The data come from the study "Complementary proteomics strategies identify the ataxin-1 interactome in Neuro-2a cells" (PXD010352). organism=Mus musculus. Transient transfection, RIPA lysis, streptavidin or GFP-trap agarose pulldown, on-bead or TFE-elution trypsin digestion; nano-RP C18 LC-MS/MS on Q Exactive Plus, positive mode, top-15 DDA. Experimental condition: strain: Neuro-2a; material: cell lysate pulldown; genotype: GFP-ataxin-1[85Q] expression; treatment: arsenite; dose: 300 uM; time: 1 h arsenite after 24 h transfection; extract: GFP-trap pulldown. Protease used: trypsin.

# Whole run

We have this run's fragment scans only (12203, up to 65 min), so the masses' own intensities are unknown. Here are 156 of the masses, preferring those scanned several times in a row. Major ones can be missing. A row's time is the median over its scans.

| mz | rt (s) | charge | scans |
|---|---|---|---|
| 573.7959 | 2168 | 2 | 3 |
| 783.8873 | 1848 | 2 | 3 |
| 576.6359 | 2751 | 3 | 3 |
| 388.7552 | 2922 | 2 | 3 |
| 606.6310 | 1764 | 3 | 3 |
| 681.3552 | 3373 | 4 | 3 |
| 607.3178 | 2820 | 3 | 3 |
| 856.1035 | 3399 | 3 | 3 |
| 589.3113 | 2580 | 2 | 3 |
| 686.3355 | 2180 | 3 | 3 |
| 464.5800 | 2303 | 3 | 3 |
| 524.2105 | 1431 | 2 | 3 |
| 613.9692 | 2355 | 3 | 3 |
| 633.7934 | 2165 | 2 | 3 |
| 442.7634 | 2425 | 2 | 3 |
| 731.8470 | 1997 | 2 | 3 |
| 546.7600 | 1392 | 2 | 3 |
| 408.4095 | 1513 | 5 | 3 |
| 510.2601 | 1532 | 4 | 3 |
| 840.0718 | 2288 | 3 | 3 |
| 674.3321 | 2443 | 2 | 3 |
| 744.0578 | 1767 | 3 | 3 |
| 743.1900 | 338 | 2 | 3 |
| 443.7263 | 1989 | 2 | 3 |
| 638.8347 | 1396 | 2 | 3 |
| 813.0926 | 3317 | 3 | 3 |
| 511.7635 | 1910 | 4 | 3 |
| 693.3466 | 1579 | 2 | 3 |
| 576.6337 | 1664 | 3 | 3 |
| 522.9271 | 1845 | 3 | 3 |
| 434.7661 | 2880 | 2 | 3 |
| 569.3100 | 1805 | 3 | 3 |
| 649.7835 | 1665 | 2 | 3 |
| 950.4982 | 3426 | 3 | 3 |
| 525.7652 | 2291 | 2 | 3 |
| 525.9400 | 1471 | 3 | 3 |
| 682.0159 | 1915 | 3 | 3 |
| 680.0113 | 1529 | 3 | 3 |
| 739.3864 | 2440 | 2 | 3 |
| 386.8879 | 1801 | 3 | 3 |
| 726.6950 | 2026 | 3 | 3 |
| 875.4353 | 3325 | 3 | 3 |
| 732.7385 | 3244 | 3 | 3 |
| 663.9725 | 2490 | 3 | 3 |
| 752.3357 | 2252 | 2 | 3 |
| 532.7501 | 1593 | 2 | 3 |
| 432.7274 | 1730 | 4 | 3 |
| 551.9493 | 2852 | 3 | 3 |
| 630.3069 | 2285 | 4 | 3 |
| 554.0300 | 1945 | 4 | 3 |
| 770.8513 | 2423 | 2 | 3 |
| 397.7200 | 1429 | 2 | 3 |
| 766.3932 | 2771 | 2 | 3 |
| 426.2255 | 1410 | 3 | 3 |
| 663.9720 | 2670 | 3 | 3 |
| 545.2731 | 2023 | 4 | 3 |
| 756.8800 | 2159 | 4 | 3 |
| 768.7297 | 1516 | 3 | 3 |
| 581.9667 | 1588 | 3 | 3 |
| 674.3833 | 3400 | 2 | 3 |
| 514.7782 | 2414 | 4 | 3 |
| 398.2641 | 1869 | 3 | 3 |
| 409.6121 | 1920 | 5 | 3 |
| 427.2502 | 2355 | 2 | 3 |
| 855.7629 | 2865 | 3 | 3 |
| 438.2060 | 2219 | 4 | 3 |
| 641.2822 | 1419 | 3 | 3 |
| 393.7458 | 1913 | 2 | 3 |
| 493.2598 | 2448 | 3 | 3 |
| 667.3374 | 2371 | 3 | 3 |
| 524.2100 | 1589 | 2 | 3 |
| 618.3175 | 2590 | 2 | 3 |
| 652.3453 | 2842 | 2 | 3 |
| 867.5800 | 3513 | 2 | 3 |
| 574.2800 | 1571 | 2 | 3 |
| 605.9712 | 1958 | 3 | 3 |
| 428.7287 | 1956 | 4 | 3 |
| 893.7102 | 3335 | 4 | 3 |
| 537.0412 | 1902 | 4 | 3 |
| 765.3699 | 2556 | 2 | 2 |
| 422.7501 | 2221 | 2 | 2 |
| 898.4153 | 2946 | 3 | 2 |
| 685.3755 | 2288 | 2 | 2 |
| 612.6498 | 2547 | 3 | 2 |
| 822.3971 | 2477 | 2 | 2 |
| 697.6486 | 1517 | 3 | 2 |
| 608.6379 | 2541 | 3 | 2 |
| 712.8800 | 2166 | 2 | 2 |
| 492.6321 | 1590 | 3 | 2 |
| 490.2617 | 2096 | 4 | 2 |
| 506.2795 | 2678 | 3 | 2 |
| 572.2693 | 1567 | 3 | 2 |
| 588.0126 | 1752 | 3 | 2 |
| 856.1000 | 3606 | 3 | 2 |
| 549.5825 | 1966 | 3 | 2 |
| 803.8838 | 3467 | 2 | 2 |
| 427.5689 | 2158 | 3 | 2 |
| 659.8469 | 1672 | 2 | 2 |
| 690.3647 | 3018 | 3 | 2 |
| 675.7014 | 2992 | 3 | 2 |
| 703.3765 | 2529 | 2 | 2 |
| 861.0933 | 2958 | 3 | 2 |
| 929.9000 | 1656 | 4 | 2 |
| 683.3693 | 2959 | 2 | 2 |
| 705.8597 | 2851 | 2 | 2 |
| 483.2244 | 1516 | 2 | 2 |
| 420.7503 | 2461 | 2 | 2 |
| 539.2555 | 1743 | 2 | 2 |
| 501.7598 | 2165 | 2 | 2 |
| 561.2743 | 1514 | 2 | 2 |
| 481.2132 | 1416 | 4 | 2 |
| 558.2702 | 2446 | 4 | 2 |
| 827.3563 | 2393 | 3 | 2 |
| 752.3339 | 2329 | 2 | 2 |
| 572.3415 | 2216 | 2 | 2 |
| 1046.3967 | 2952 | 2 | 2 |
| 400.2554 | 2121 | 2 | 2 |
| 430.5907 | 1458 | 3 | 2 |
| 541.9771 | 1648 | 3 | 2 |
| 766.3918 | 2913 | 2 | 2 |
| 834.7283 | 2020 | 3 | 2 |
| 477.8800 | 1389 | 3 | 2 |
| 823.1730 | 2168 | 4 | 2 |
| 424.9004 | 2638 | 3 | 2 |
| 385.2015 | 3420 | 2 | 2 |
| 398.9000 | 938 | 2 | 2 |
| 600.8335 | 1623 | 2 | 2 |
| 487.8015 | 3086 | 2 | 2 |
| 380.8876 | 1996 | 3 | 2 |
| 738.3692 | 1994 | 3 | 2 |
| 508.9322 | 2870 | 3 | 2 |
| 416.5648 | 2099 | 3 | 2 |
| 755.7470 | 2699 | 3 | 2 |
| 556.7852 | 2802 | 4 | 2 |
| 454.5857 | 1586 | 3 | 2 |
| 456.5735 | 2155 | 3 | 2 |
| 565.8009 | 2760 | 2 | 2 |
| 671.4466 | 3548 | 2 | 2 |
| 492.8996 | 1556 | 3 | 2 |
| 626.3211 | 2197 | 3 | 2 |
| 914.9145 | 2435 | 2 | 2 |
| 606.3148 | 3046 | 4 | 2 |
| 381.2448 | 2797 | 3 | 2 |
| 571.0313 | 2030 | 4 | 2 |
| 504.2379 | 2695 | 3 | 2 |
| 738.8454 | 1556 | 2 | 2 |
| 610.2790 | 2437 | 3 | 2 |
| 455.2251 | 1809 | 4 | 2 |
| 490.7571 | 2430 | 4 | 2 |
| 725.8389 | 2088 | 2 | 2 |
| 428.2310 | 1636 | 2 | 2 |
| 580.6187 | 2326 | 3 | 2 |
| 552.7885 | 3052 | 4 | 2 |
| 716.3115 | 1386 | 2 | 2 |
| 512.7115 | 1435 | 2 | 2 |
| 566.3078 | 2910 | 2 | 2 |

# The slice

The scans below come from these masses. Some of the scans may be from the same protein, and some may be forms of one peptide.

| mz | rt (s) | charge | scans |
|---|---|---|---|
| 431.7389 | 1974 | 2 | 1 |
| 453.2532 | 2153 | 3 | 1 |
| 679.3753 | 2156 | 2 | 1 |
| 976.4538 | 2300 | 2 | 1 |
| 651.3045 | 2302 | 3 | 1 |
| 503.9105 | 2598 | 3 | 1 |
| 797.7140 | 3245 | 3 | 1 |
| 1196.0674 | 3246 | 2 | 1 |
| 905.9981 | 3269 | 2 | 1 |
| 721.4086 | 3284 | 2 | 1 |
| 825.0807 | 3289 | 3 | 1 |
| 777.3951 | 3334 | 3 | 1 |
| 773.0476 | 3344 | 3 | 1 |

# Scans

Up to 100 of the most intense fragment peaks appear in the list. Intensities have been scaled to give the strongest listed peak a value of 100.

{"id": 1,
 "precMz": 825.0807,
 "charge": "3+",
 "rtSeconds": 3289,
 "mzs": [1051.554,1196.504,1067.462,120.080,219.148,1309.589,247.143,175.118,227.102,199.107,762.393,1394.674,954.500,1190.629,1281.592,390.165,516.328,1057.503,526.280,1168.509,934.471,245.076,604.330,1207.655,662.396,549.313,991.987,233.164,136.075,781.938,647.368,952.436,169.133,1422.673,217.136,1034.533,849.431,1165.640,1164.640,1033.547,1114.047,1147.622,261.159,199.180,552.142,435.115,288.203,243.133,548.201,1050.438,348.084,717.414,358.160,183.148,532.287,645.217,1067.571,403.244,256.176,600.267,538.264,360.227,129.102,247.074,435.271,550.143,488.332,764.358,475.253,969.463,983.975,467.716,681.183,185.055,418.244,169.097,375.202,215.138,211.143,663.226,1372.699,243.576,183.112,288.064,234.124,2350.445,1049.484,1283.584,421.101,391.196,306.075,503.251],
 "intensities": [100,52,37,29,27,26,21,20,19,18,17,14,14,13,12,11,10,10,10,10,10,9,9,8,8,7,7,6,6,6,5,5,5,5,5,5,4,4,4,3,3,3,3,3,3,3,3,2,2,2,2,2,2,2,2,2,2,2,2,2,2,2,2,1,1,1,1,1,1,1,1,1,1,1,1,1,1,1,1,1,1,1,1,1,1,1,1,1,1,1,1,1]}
Ions assigned: 175.118 is y1, 288.203 is y2, 435.271 is y3, 549.313 is y4, 662.396 is y5, 954.500 is y7, 1051.554 is y8, 526.280 is y8++, 1164.640 is y9, 256.176 is b2, 403.244 is b3, 516.328 is b4, 647.368 is b5, 762.393 is b6, 849.431 is b7, 952.436 is b8, 1067.462 is b9, 1196.504 is b10, 1309.589 is b11, 1422.673 is b12, 418.244 is y3-NH3, 532.287 is y4-NH3, 1033.547 is y8-H2O, 1034.533 is y8-NH3, 1147.622 is y9-NH3, 120.080 is b2-NH3++, 467.716 is b8-H2O++, 1050.438 is b9-NH3, 488.332 is a4, 1168.509 is a10, 1281.592 is a11, 1394.674 is a12, 183.148 is int IP-CO, 199.107 is int PE-CO, 211.143 is int IP, 215.138 is int EL-CO, 219.148 is int VF-CO, 227.102 is int PE, 233.164 is int FI-CO, 243.133 is int EL, 245.076 is int DE, 247.074 is int MD, 247.143 is int VF, 261.159 is int FI, 288.064 is int DSC-H2O, 306.075 is int DSC, 348.084 is int CDE, 358.160 is int DEL, 360.227 is int VFI, 375.202 is int LNF, 390.165 is int PEY, 391.196 is int YLN, 421.101 is int DSCD, 435.115 is int SCDE, 503.251 is int IPEY, 538.264 is int YLNF, 764.358 is int PEYLNF, 136.075 is imm(Y), 1165.640 is y9 isotope
Best candidate: RVFIMDSCDELIPEYLNFIR
Confidence in the match: secure

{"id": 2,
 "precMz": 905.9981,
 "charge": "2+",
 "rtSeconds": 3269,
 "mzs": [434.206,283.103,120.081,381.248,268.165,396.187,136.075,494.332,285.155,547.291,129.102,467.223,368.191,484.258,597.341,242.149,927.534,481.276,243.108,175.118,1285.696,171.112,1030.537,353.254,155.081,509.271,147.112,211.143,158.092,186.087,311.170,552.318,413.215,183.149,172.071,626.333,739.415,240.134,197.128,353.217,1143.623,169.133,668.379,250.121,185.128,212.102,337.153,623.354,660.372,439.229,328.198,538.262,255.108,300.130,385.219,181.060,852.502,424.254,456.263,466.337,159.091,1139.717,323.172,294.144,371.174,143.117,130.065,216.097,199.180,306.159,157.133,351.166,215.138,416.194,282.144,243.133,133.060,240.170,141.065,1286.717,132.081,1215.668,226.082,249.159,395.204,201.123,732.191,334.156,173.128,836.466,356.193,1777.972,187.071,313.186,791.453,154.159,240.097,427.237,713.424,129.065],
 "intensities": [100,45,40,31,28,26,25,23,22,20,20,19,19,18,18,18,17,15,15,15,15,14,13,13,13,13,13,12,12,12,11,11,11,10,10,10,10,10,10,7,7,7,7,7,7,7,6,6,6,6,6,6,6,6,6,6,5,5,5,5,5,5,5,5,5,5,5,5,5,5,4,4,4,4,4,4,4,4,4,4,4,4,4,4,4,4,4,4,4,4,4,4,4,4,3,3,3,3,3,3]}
Ions assigned: 147.112 is y1, 250.121 is y2, 337.153 is y3, 434.206 is y4, 547.291 is y5, 660.372 is y6, 927.534 is y9, 1030.537 is y10, 1143.623 is y11, 1285.696 is y13, 171.112 is b2, 285.155 is b3, 356.193 is b4, 413.215 is b5, 597.341 is b7, 668.379 is b8, 129.102 is y1-H2O, 416.194 is y4-H2O, 395.204 is b5-H2O, 396.187 is b5-NH3, 509.271 is b6-NH3, 143.117 is a2, 328.198 is a4, 385.219 is a5, 242.149 is int AGI, 243.108 is int GNA, 268.165 is int PGL, 300.130 is int GNAG, 313.186 is int AGIA, 371.174 is int LCPG, 381.248 is int PGLL, 494.332 is int PGLLL
Best candidate: LGNAGIAALCPGLLLPSCK
Confidence in the match: secure

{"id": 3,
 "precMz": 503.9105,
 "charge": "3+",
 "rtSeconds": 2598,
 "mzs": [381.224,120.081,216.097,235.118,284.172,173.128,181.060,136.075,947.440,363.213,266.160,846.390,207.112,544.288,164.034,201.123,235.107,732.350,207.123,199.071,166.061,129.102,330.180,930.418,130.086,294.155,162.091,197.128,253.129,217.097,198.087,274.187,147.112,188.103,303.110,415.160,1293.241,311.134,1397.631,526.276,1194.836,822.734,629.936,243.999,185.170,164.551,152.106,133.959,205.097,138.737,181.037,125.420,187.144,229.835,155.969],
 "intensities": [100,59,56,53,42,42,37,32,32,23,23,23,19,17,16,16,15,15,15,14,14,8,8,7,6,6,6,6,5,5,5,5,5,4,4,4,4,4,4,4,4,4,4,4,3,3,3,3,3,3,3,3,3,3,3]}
Ions assigned: 147.112 is y1, 284.172 is y2, 381.224 is y3, 544.288 is y4, 732.350 is y6, 846.390 is y7, 947.440 is y8, 216.097 is b2, 129.102 is y1-H2O, 130.086 is y1-NH3, 266.160 is y2-H2O, 363.213 is y3-H2O, 526.276 is y4-H2O, 930.418 is y8-NH3, 198.087 is b2-H2O, 199.071 is b2-NH3, 188.103 is a2, 173.128 is int SL-CO, 201.123 is int SL, 207.112 is int FS-CO, 207.123 is int PH-CO, 217.097 is int FS-H2O, 235.107 is int FS, 235.118 is int PH, 303.110 is int NGM, 120.081 is imm(F), 136.075 is imm(Y)
Best candidate: SQFSLTNGMYPHK
Confidence in the match: secure

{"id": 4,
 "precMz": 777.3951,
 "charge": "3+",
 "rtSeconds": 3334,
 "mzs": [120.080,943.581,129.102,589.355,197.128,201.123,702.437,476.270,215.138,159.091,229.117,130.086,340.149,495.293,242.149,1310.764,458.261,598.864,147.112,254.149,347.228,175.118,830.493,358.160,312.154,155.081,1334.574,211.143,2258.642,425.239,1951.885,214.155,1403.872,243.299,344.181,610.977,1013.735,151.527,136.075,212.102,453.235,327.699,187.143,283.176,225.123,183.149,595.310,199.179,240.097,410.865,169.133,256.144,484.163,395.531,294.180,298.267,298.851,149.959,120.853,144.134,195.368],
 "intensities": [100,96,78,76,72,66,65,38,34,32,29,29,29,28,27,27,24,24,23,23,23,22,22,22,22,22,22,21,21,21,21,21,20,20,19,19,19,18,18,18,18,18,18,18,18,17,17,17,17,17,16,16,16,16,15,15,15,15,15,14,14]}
Ions assigned: 147.112 is y1, 347.228 is y3, 476.270 is y4, 589.355 is y5, 702.437 is y6, 830.493 is y7, 943.581 is y8, 598.864 is y11++, 1310.764 is y13, 358.160 is b3, 129.102 is y1-H2O, 130.086 is y1-NH3, 458.261 is y4-H2O, 225.123 is b2-H2O, 340.149 is b3-H2O, 453.235 is b4-H2O, 215.138 is a2, 212.102 is int GGP, 254.149 is int PGV, 495.293 is int PGVLQ
Best candidate: ELDLSNNCMGGPGVLQLLESLK
Confidence in the match: probable

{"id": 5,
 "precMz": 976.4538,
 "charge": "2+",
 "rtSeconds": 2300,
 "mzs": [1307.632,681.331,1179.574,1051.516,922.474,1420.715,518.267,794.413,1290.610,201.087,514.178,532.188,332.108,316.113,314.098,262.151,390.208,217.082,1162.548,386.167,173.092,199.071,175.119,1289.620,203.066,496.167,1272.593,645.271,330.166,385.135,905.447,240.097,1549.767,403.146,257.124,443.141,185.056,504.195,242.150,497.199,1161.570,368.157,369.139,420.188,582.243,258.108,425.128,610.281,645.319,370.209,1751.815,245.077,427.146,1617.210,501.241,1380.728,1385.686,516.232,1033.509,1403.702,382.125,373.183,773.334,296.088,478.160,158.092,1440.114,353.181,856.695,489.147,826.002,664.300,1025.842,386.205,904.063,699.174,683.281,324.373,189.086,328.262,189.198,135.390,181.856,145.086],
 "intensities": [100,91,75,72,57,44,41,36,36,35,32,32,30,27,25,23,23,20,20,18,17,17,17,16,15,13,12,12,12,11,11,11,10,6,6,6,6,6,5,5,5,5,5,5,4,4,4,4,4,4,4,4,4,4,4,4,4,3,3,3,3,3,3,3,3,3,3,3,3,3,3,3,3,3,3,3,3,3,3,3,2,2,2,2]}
Ions assigned: 175.119 is y1, 262.151 is y2, 390.208 is y3, 518.267 is y4, 681.331 is y5, 794.413 is y6, 922.474 is y7, 1051.516 is y8, 1179.574 is y9, 1307.632 is y10, 1420.715 is y11, 1549.767 is y12, 1751.815 is y14, 201.087 is b2, 316.113 is b3, 403.146 is b4, 532.188 is b5, 645.271 is b6, 773.334 is b7, 158.092 is y1-NH3, 373.183 is y3-NH3, 501.241 is y4-NH3, 664.300 is y5-NH3, 905.447 is y7-NH3, 1033.509 is y8-H2O, 1161.570 is y9-H2O, 1162.548 is y9-NH3, 1289.620 is y10-H2O, 1290.610 is y10-NH3, 645.319 is y10-H2O++, 385.135 is b4-H2O, 514.178 is b5-H2O, 173.092 is a2, 504.195 is a5, 185.056 is int DS-H2O, 189.086 is int SE-CO, 199.071 is int SE-H2O, 203.066 is int DS, 217.082 is int SE, 240.097 is int QE-H2O, 242.150 is int IQ, 245.077 is int ED, 257.124 is int QQ, 258.108 is int QE, 314.098 is int EDS-H2O, 330.166 is int SEI, 332.108 is int EDS, 368.157 is int QQE-H2O, 370.209 is int IQQ, 386.167 is int QQE, 420.188 is int YQQ
Best candidate: AEDSEIQQEQIYQQSR
Confidence in the match: secure

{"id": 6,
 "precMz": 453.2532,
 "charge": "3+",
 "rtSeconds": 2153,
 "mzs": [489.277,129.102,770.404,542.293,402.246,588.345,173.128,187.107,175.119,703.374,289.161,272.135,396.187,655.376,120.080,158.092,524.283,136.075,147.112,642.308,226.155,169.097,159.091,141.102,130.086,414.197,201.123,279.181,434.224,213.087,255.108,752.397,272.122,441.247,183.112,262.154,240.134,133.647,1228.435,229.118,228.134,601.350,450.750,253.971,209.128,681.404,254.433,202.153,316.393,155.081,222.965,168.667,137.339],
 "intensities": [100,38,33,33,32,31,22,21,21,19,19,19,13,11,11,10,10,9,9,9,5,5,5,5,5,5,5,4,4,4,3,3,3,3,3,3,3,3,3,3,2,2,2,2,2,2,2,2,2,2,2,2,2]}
Ions assigned: 175.119 is y1, 289.161 is y2, 402.246 is y3, 489.277 is y4, 588.345 is y5, 703.374 is y6, 226.155 is b2, 441.247 is b5, 542.293 is b6, 655.376 is b7, 770.404 is b8, 158.092 is y1-NH3, 272.135 is y2-NH3, 209.128 is b2-NH3, 279.181 is b3-H2O, 524.283 is b6-H2O, 752.397 is b8-H2O, 141.102 is int PA-CO, 169.097 is int PA, 173.128 is int SL-CO, 183.112 is int SL-H2O, 187.107 is int VS, 201.123 is int SL, 228.134 is int LN, 229.118 is int LD, 414.197 is int PASGT
Best candidate: KPASGTLDVSLNR
Confidence in the match: secure

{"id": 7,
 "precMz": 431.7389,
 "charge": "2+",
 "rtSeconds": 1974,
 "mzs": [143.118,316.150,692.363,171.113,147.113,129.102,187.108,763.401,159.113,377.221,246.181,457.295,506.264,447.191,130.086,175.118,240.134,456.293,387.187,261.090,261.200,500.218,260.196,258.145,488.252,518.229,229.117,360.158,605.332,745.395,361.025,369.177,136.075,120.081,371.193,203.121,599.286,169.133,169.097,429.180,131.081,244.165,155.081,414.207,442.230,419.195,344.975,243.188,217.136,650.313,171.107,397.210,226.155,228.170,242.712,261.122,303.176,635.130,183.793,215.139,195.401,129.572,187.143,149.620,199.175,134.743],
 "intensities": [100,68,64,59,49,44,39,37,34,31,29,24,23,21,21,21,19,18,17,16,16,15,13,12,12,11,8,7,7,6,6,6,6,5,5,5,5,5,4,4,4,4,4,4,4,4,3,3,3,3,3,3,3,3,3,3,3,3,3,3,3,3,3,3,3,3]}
Ions assigned: 147.113 is y1, 246.181 is y2, 377.221 is y3, 506.264 is y4, 605.332 is y5, 692.363 is y6, 763.401 is y7, 171.113 is b2, 258.145 is b3, 129.102 is y1-H2O, 130.086 is y1-NH3, 228.170 is y2-H2O, 488.252 is y4-H2O, 745.395 is y7-H2O, 240.134 is b3-H2O, 599.286 is b6-H2O, 143.118 is a2, 159.113 is int SV-CO, 169.097 is int SV-H2O, 187.108 is int SV, 229.117 is int VE, 261.090 is int EM, 316.150 is int SVE, 360.158 is int VEM, 387.187 is int ASVE, 447.191 is int SVEM
Best candidate: VASVEMVK
Confidence in the match: secure

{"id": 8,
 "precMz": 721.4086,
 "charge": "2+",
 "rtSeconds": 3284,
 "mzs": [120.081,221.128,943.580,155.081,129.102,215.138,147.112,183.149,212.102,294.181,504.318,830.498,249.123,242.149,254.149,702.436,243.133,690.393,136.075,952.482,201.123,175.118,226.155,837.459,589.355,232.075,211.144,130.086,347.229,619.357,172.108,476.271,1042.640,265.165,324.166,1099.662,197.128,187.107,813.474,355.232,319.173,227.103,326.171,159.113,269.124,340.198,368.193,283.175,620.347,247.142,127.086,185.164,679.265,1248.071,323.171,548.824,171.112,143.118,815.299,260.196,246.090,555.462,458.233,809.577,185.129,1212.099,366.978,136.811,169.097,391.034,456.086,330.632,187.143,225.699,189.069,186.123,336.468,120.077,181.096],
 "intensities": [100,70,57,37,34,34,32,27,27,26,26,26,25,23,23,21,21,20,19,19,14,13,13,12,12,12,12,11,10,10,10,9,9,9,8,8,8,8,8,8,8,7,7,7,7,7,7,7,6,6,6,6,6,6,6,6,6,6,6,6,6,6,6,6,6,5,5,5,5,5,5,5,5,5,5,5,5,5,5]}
Compared with scan 4, this peptide measures about 888.36 Da lighter. Recurring here: that scan's y1, y3, y4, y5, y6, y7 and y8.
Ions assigned: 147.112 is y1, 260.196 is y2, 347.229 is y3, 476.271 is y4, 589.355 is y5, 702.436 is y6, 830.498 is y7, 943.580 is y8, 1042.640 is y9, 1099.662 is y10, 189.069 is b2, 246.090 is b3, 129.102 is y1-H2O, 130.086 is y1-NH3, 813.474 is y7-NH3
Best candidate: MGGPGVLQLLESLK
Confidence in the match: secure

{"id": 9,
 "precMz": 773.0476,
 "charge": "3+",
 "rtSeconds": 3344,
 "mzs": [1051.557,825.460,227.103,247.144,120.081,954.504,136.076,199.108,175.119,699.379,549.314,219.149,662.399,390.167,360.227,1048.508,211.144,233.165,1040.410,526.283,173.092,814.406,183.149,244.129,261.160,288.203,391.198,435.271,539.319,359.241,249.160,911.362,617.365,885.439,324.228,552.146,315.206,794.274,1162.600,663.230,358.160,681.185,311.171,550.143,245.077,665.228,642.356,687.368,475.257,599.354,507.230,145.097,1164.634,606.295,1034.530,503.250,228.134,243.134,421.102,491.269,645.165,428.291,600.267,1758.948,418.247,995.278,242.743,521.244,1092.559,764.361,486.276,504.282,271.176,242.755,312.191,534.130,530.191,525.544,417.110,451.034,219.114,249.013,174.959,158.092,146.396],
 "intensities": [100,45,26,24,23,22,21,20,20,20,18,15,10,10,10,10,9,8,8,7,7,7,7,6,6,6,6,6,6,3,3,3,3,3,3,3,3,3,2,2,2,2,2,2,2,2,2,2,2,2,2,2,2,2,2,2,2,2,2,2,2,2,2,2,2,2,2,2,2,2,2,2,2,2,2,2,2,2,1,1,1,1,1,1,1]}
Against scan 1, this peptide measures about 156.10 Da lighter. Shared peaks include that scan's y2, y3, y4, y5, y7, y8, y8++ and y9. Moved by the same mass: that scan's b3 to 247.144 (b2 here), b4 to 360.227 (b3 here), b5 to 491.269 (b4 here), b6 to 606.295 (b5 here), b9 to 911.362 (b8 here).
Ions assigned: 175.119 is y1, 288.203 is y2, 435.271 is y3, 549.314 is y4, 662.399 is y5, 825.460 is y6, 954.504 is y7, 1051.557 is y8, 526.283 is y8++, 1164.634 is y9, 247.144 is b2, 360.227 is b3, 491.269 is b4, 606.295 is b5, 911.362 is b8, 1040.410 is b9, 158.092 is y1-NH3, 271.176 is y2-NH3, 418.247 is y3-NH3, 1034.530 is y8-NH3, 219.149 is a2, 183.149 is int IP-CO, 199.108 is int PE-CO, 211.144 is int IP, 227.103 is int PE, 228.134 is int LN, 233.165 is int FI-CO, 243.134 is int EL, 245.077 is int DE, 261.160 is int FI, 324.228 is int LIP, 358.160 is int DEL, 390.167 is int PEY, 391.198 is int YLN, 421.102 is int DSCD, 503.250 is int IPEY, 507.230 is int FIMD, 764.361 is int PEYLNF, 120.081 is imm(F), 136.076 is imm(Y)
Best candidate: VFIMDSCDELIPEYLNFIR
Confidence in the match: secure

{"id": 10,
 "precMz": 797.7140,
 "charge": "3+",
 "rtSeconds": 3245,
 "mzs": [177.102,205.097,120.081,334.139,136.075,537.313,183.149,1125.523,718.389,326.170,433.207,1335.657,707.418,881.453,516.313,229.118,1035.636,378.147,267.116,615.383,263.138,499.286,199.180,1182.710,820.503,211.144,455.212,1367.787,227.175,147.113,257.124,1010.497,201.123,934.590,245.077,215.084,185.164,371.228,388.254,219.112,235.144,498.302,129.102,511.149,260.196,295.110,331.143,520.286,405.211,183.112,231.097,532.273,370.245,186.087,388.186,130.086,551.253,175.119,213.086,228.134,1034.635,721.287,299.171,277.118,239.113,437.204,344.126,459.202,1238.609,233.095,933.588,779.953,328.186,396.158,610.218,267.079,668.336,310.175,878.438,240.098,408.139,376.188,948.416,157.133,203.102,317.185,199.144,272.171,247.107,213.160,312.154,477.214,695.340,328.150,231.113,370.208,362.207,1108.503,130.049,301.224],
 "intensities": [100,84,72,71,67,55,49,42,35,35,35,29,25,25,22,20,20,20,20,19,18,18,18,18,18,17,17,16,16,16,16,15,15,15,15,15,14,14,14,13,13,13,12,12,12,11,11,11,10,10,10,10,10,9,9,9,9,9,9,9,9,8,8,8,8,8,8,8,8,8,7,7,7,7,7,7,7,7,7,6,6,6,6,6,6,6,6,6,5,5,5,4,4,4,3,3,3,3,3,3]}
Ions assigned: 147.113 is y1, 260.196 is y2, 388.254 is y3, 516.313 is y4, 615.383 is y5, 718.389 is y6, 881.453 is y7, 1010.497 is y8, 1125.523 is y9, 1238.609 is y10, 1335.657 is y11, 668.336 is y11++, 205.097 is b2, 334.139 is b3, 433.207 is b4, 532.273 is b5, 695.340 is b6, 129.102 is y1-H2O, 130.086 is y1-NH3, 370.245 is y3-H2O, 371.228 is y3-NH3, 498.302 is y4-H2O, 499.286 is y4-NH3, 1108.503 is y9-NH3, 177.102 is a2, 405.211 is a4, 183.149 is int PI-CO, 199.144 is int VV, 201.123 is int EV-CO, 203.102 is int TE-CO, 211.144 is int PI, 213.086 is int TE-H2O, 215.084 is int MT-H2O, 228.134 is int VQ, 229.118 is int EV, 231.097 is int TE, 233.095 is int MT, 235.144 is int VY-CO, 245.077 is int DE, 257.124 is int QQ, 263.138 is int VY, 267.079 is int YC, 267.116 is int YM-CO, 277.118 is int FE, 295.110 is int YM, 310.175 is int EVV-H2O, 326.170 is int PID, 328.150 is int TEP, 328.186 is int EVV, 331.143 is int CVQ, 362.207 is int VVY, 370.208 is int QQL, 376.188 is int FEV, 378.147 is int YMT-H2O, 396.158 is int YMT, 408.139 is int DEY, 455.212 is int EPID, 459.202 is int CVQQ, 511.149 is int DEYC, 721.287 is int PIDEYC, 120.081 is imm(F), 136.075 is imm(Y)
Best candidate: GFEVVYMTEPIDEYCVQQLK
Confidence in the match: secure

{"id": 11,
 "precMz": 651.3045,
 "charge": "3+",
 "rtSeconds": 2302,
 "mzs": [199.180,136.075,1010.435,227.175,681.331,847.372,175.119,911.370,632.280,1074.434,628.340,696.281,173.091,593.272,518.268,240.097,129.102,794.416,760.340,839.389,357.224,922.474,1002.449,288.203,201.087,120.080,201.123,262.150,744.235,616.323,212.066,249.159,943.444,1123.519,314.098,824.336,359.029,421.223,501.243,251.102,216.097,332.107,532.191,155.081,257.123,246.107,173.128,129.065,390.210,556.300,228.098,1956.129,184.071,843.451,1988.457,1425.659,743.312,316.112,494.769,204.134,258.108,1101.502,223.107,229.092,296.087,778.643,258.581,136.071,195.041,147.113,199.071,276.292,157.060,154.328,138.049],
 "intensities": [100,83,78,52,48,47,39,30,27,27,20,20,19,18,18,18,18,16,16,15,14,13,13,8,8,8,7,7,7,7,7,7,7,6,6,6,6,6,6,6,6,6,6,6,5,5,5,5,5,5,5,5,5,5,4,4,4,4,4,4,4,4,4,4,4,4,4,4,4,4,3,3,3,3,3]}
The same neutral mass as scan 5, at another charge and at about the same time. The peaks in common include scan 5's b5, y1, y2, y3, y4, y5, y6 and y7.
Ions assigned: 175.119 is y1, 262.150 is y2, 390.210 is y3, 518.268 is y4, 681.331 is y5, 794.416 is y6, 922.474 is y7, 201.087 is b2, 316.112 is b3, 532.191 is b5, 501.243 is y4-NH3, 173.091 is a2, 314.098 is int EDS-H2O, 332.107 is int EDS, 136.075 is imm(Y)
Best candidate: AEDSEIQQEQIYQQSR
Confidence in the match: secure
Probably co-isolated: ILYSQCGDVM[Oxidation]R (2+, m/z 650.81): 227.175 is b2, 421.223 is y3, 593.272 is y5, 696.281 is y6, 824.336 is y7, 911.370 is y8, 1074.434 is y9

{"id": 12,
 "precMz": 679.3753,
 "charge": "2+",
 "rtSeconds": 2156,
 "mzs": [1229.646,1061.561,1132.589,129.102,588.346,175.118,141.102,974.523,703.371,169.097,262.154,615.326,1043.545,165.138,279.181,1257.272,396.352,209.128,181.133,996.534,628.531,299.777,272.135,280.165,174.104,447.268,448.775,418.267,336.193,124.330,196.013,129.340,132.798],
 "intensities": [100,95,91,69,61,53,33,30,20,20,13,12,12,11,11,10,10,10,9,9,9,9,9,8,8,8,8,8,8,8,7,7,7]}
The same neutral mass as scan 6, in a different charge state and at about the same time. The peaks in common include scan 6's y1, y5 and y6.
Ions assigned: 175.118 is y1, 588.346 is y5, 703.371 is y6, 974.523 is y9, 1061.561 is y10, 1132.589 is y11, 1229.646 is y12, 615.326 is y12++, 272.135 is y2-NH3, 1043.545 is y10-H2O, 209.128 is b2-NH3, 279.181 is b3-H2O, 280.165 is b3-NH3, 141.102 is int PA-CO, 169.097 is int PA
Best candidate: KPASGTLDVSLNR
Confidence in the match: secure

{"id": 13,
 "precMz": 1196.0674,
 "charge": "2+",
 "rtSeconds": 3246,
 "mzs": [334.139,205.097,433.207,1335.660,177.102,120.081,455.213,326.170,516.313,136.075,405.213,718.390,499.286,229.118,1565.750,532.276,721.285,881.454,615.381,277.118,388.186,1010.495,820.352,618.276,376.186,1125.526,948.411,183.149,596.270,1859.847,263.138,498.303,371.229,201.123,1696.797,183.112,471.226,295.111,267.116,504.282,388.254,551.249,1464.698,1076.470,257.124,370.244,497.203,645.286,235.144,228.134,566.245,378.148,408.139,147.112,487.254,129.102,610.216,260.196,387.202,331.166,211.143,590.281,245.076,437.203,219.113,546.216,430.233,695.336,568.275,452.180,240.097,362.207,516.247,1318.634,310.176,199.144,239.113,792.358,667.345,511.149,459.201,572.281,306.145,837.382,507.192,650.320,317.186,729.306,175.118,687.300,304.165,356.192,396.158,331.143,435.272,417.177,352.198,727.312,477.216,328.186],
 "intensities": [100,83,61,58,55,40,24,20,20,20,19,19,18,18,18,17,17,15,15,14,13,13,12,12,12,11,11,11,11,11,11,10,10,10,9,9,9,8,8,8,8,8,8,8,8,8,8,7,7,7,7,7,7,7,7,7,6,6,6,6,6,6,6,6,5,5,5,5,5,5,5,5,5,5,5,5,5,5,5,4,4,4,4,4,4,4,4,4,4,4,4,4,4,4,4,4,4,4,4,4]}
Same neutral mass as scan 10, at another charge and at about the same time. Shared peaks include scan 10's y3, y4, y5, y6, y7, y8, y9 and y11.
Ions assigned: 147.112 is y1, 260.196 is y2, 388.254 is y3, 516.313 is y4, 615.381 is y5, 718.390 is y6, 881.454 is y7, 1010.495 is y8, 1125.526 is y9, 1335.660 is y11, 1464.698 is y12, 1565.750 is y13, 1696.797 is y14, 1859.847 is y15, 205.097 is b2, 334.139 is b3, 433.207 is b4, 532.276 is b5, 695.336 is b6, 129.102 is y1-H2O, 370.244 is y3-H2O, 371.229 is y3-NH3, 498.303 is y4-H2O, 499.286 is y4-NH3, 1318.634 is y11-NH3, 177.102 is a2, 306.145 is a3, 405.213 is a4, 504.282 is a5, 667.345 is a6, 183.149 is int PI-CO, 199.144 is int VV, 201.123 is int EV-CO, 211.143 is int PI, 228.134 is int VQ, 229.118 is int EV, 235.144 is int VY-CO, 245.076 is int DE, 257.124 is int QQ, 263.138 is int VY, 267.116 is int YM-CO, 277.118 is int FE, 295.111 is int YM, 310.176 is int EVV-H2O, 326.170 is int PID, 328.186 is int EVV, 331.143 is int CVQ, 356.192 is int VQQ, 362.207 is int VVY, 376.186 is int FEV, 378.148 is int YMT-H2O, 396.158 is int YMT, 408.139 is int DEY, 455.213 is int EPID, 459.201 is int CVQQ, 511.149 is int DEYC, 618.276 is int PIDEY, 721.285 is int PIDEYC, 120.081 is imm(F), 136.075 is imm(Y)
Best candidate: GFEVVYMTEPIDEYCVQQLK
Confidence in the match: secure

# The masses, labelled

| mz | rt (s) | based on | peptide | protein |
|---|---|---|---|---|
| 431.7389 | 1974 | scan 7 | VASVEMVK | Asns |
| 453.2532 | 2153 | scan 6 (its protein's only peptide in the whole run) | KPASGTLDVSLNR | Cops8 (rests on one peptide) |
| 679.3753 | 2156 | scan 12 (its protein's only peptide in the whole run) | KPASGTLDVSLNR | Cops8 (rests on one peptide) |
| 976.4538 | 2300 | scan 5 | AEDSEIQQEQIYQQSR | UPF0449 protein C19orf25 homolog (Q9D7E4) |
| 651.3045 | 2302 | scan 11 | AEDSEIQQEQIYQQSR | UPF0449 protein C19orf25 homolog (Q9D7E4) |
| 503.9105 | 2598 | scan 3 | SQFSLTNGMYPHK | Rpl6 |
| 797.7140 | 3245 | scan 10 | GFEVVYMTEPIDEYCVQQLK | Hsp90ab1 |
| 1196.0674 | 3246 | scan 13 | GFEVVYMTEPIDEYCVQQLK | Hsp90ab1 |
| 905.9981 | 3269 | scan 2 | LGNAGIAALCPGLLLPSCK | Rnh1 |
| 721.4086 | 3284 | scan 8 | MGGPGVLQLLESLK | Rnh1 |
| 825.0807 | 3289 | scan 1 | RVFIMDSCDELIPEYLNFIR | Hsp90ab1 |
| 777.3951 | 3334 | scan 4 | ELDLSNNCMGGPGVLQLLESLK | Rnh1 |
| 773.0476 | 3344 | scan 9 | VFIMDSCDELIPEYLNFIR | Hsp90ab1 |

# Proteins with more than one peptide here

- Scans 1, 9, 10 and 13: 3 peptides of Heat shock protein HSP 90-beta (Hsp90ab1, P11499). These scans cover residues 359-378 and 507-526 of its 724 residues.
- Scans 2, 4 and 8: 3 peptides of Ribonuclease inhibitor (Rnh1, Q91VI7). These scans cover residues 234-252 and 397-418 of its 456 residues.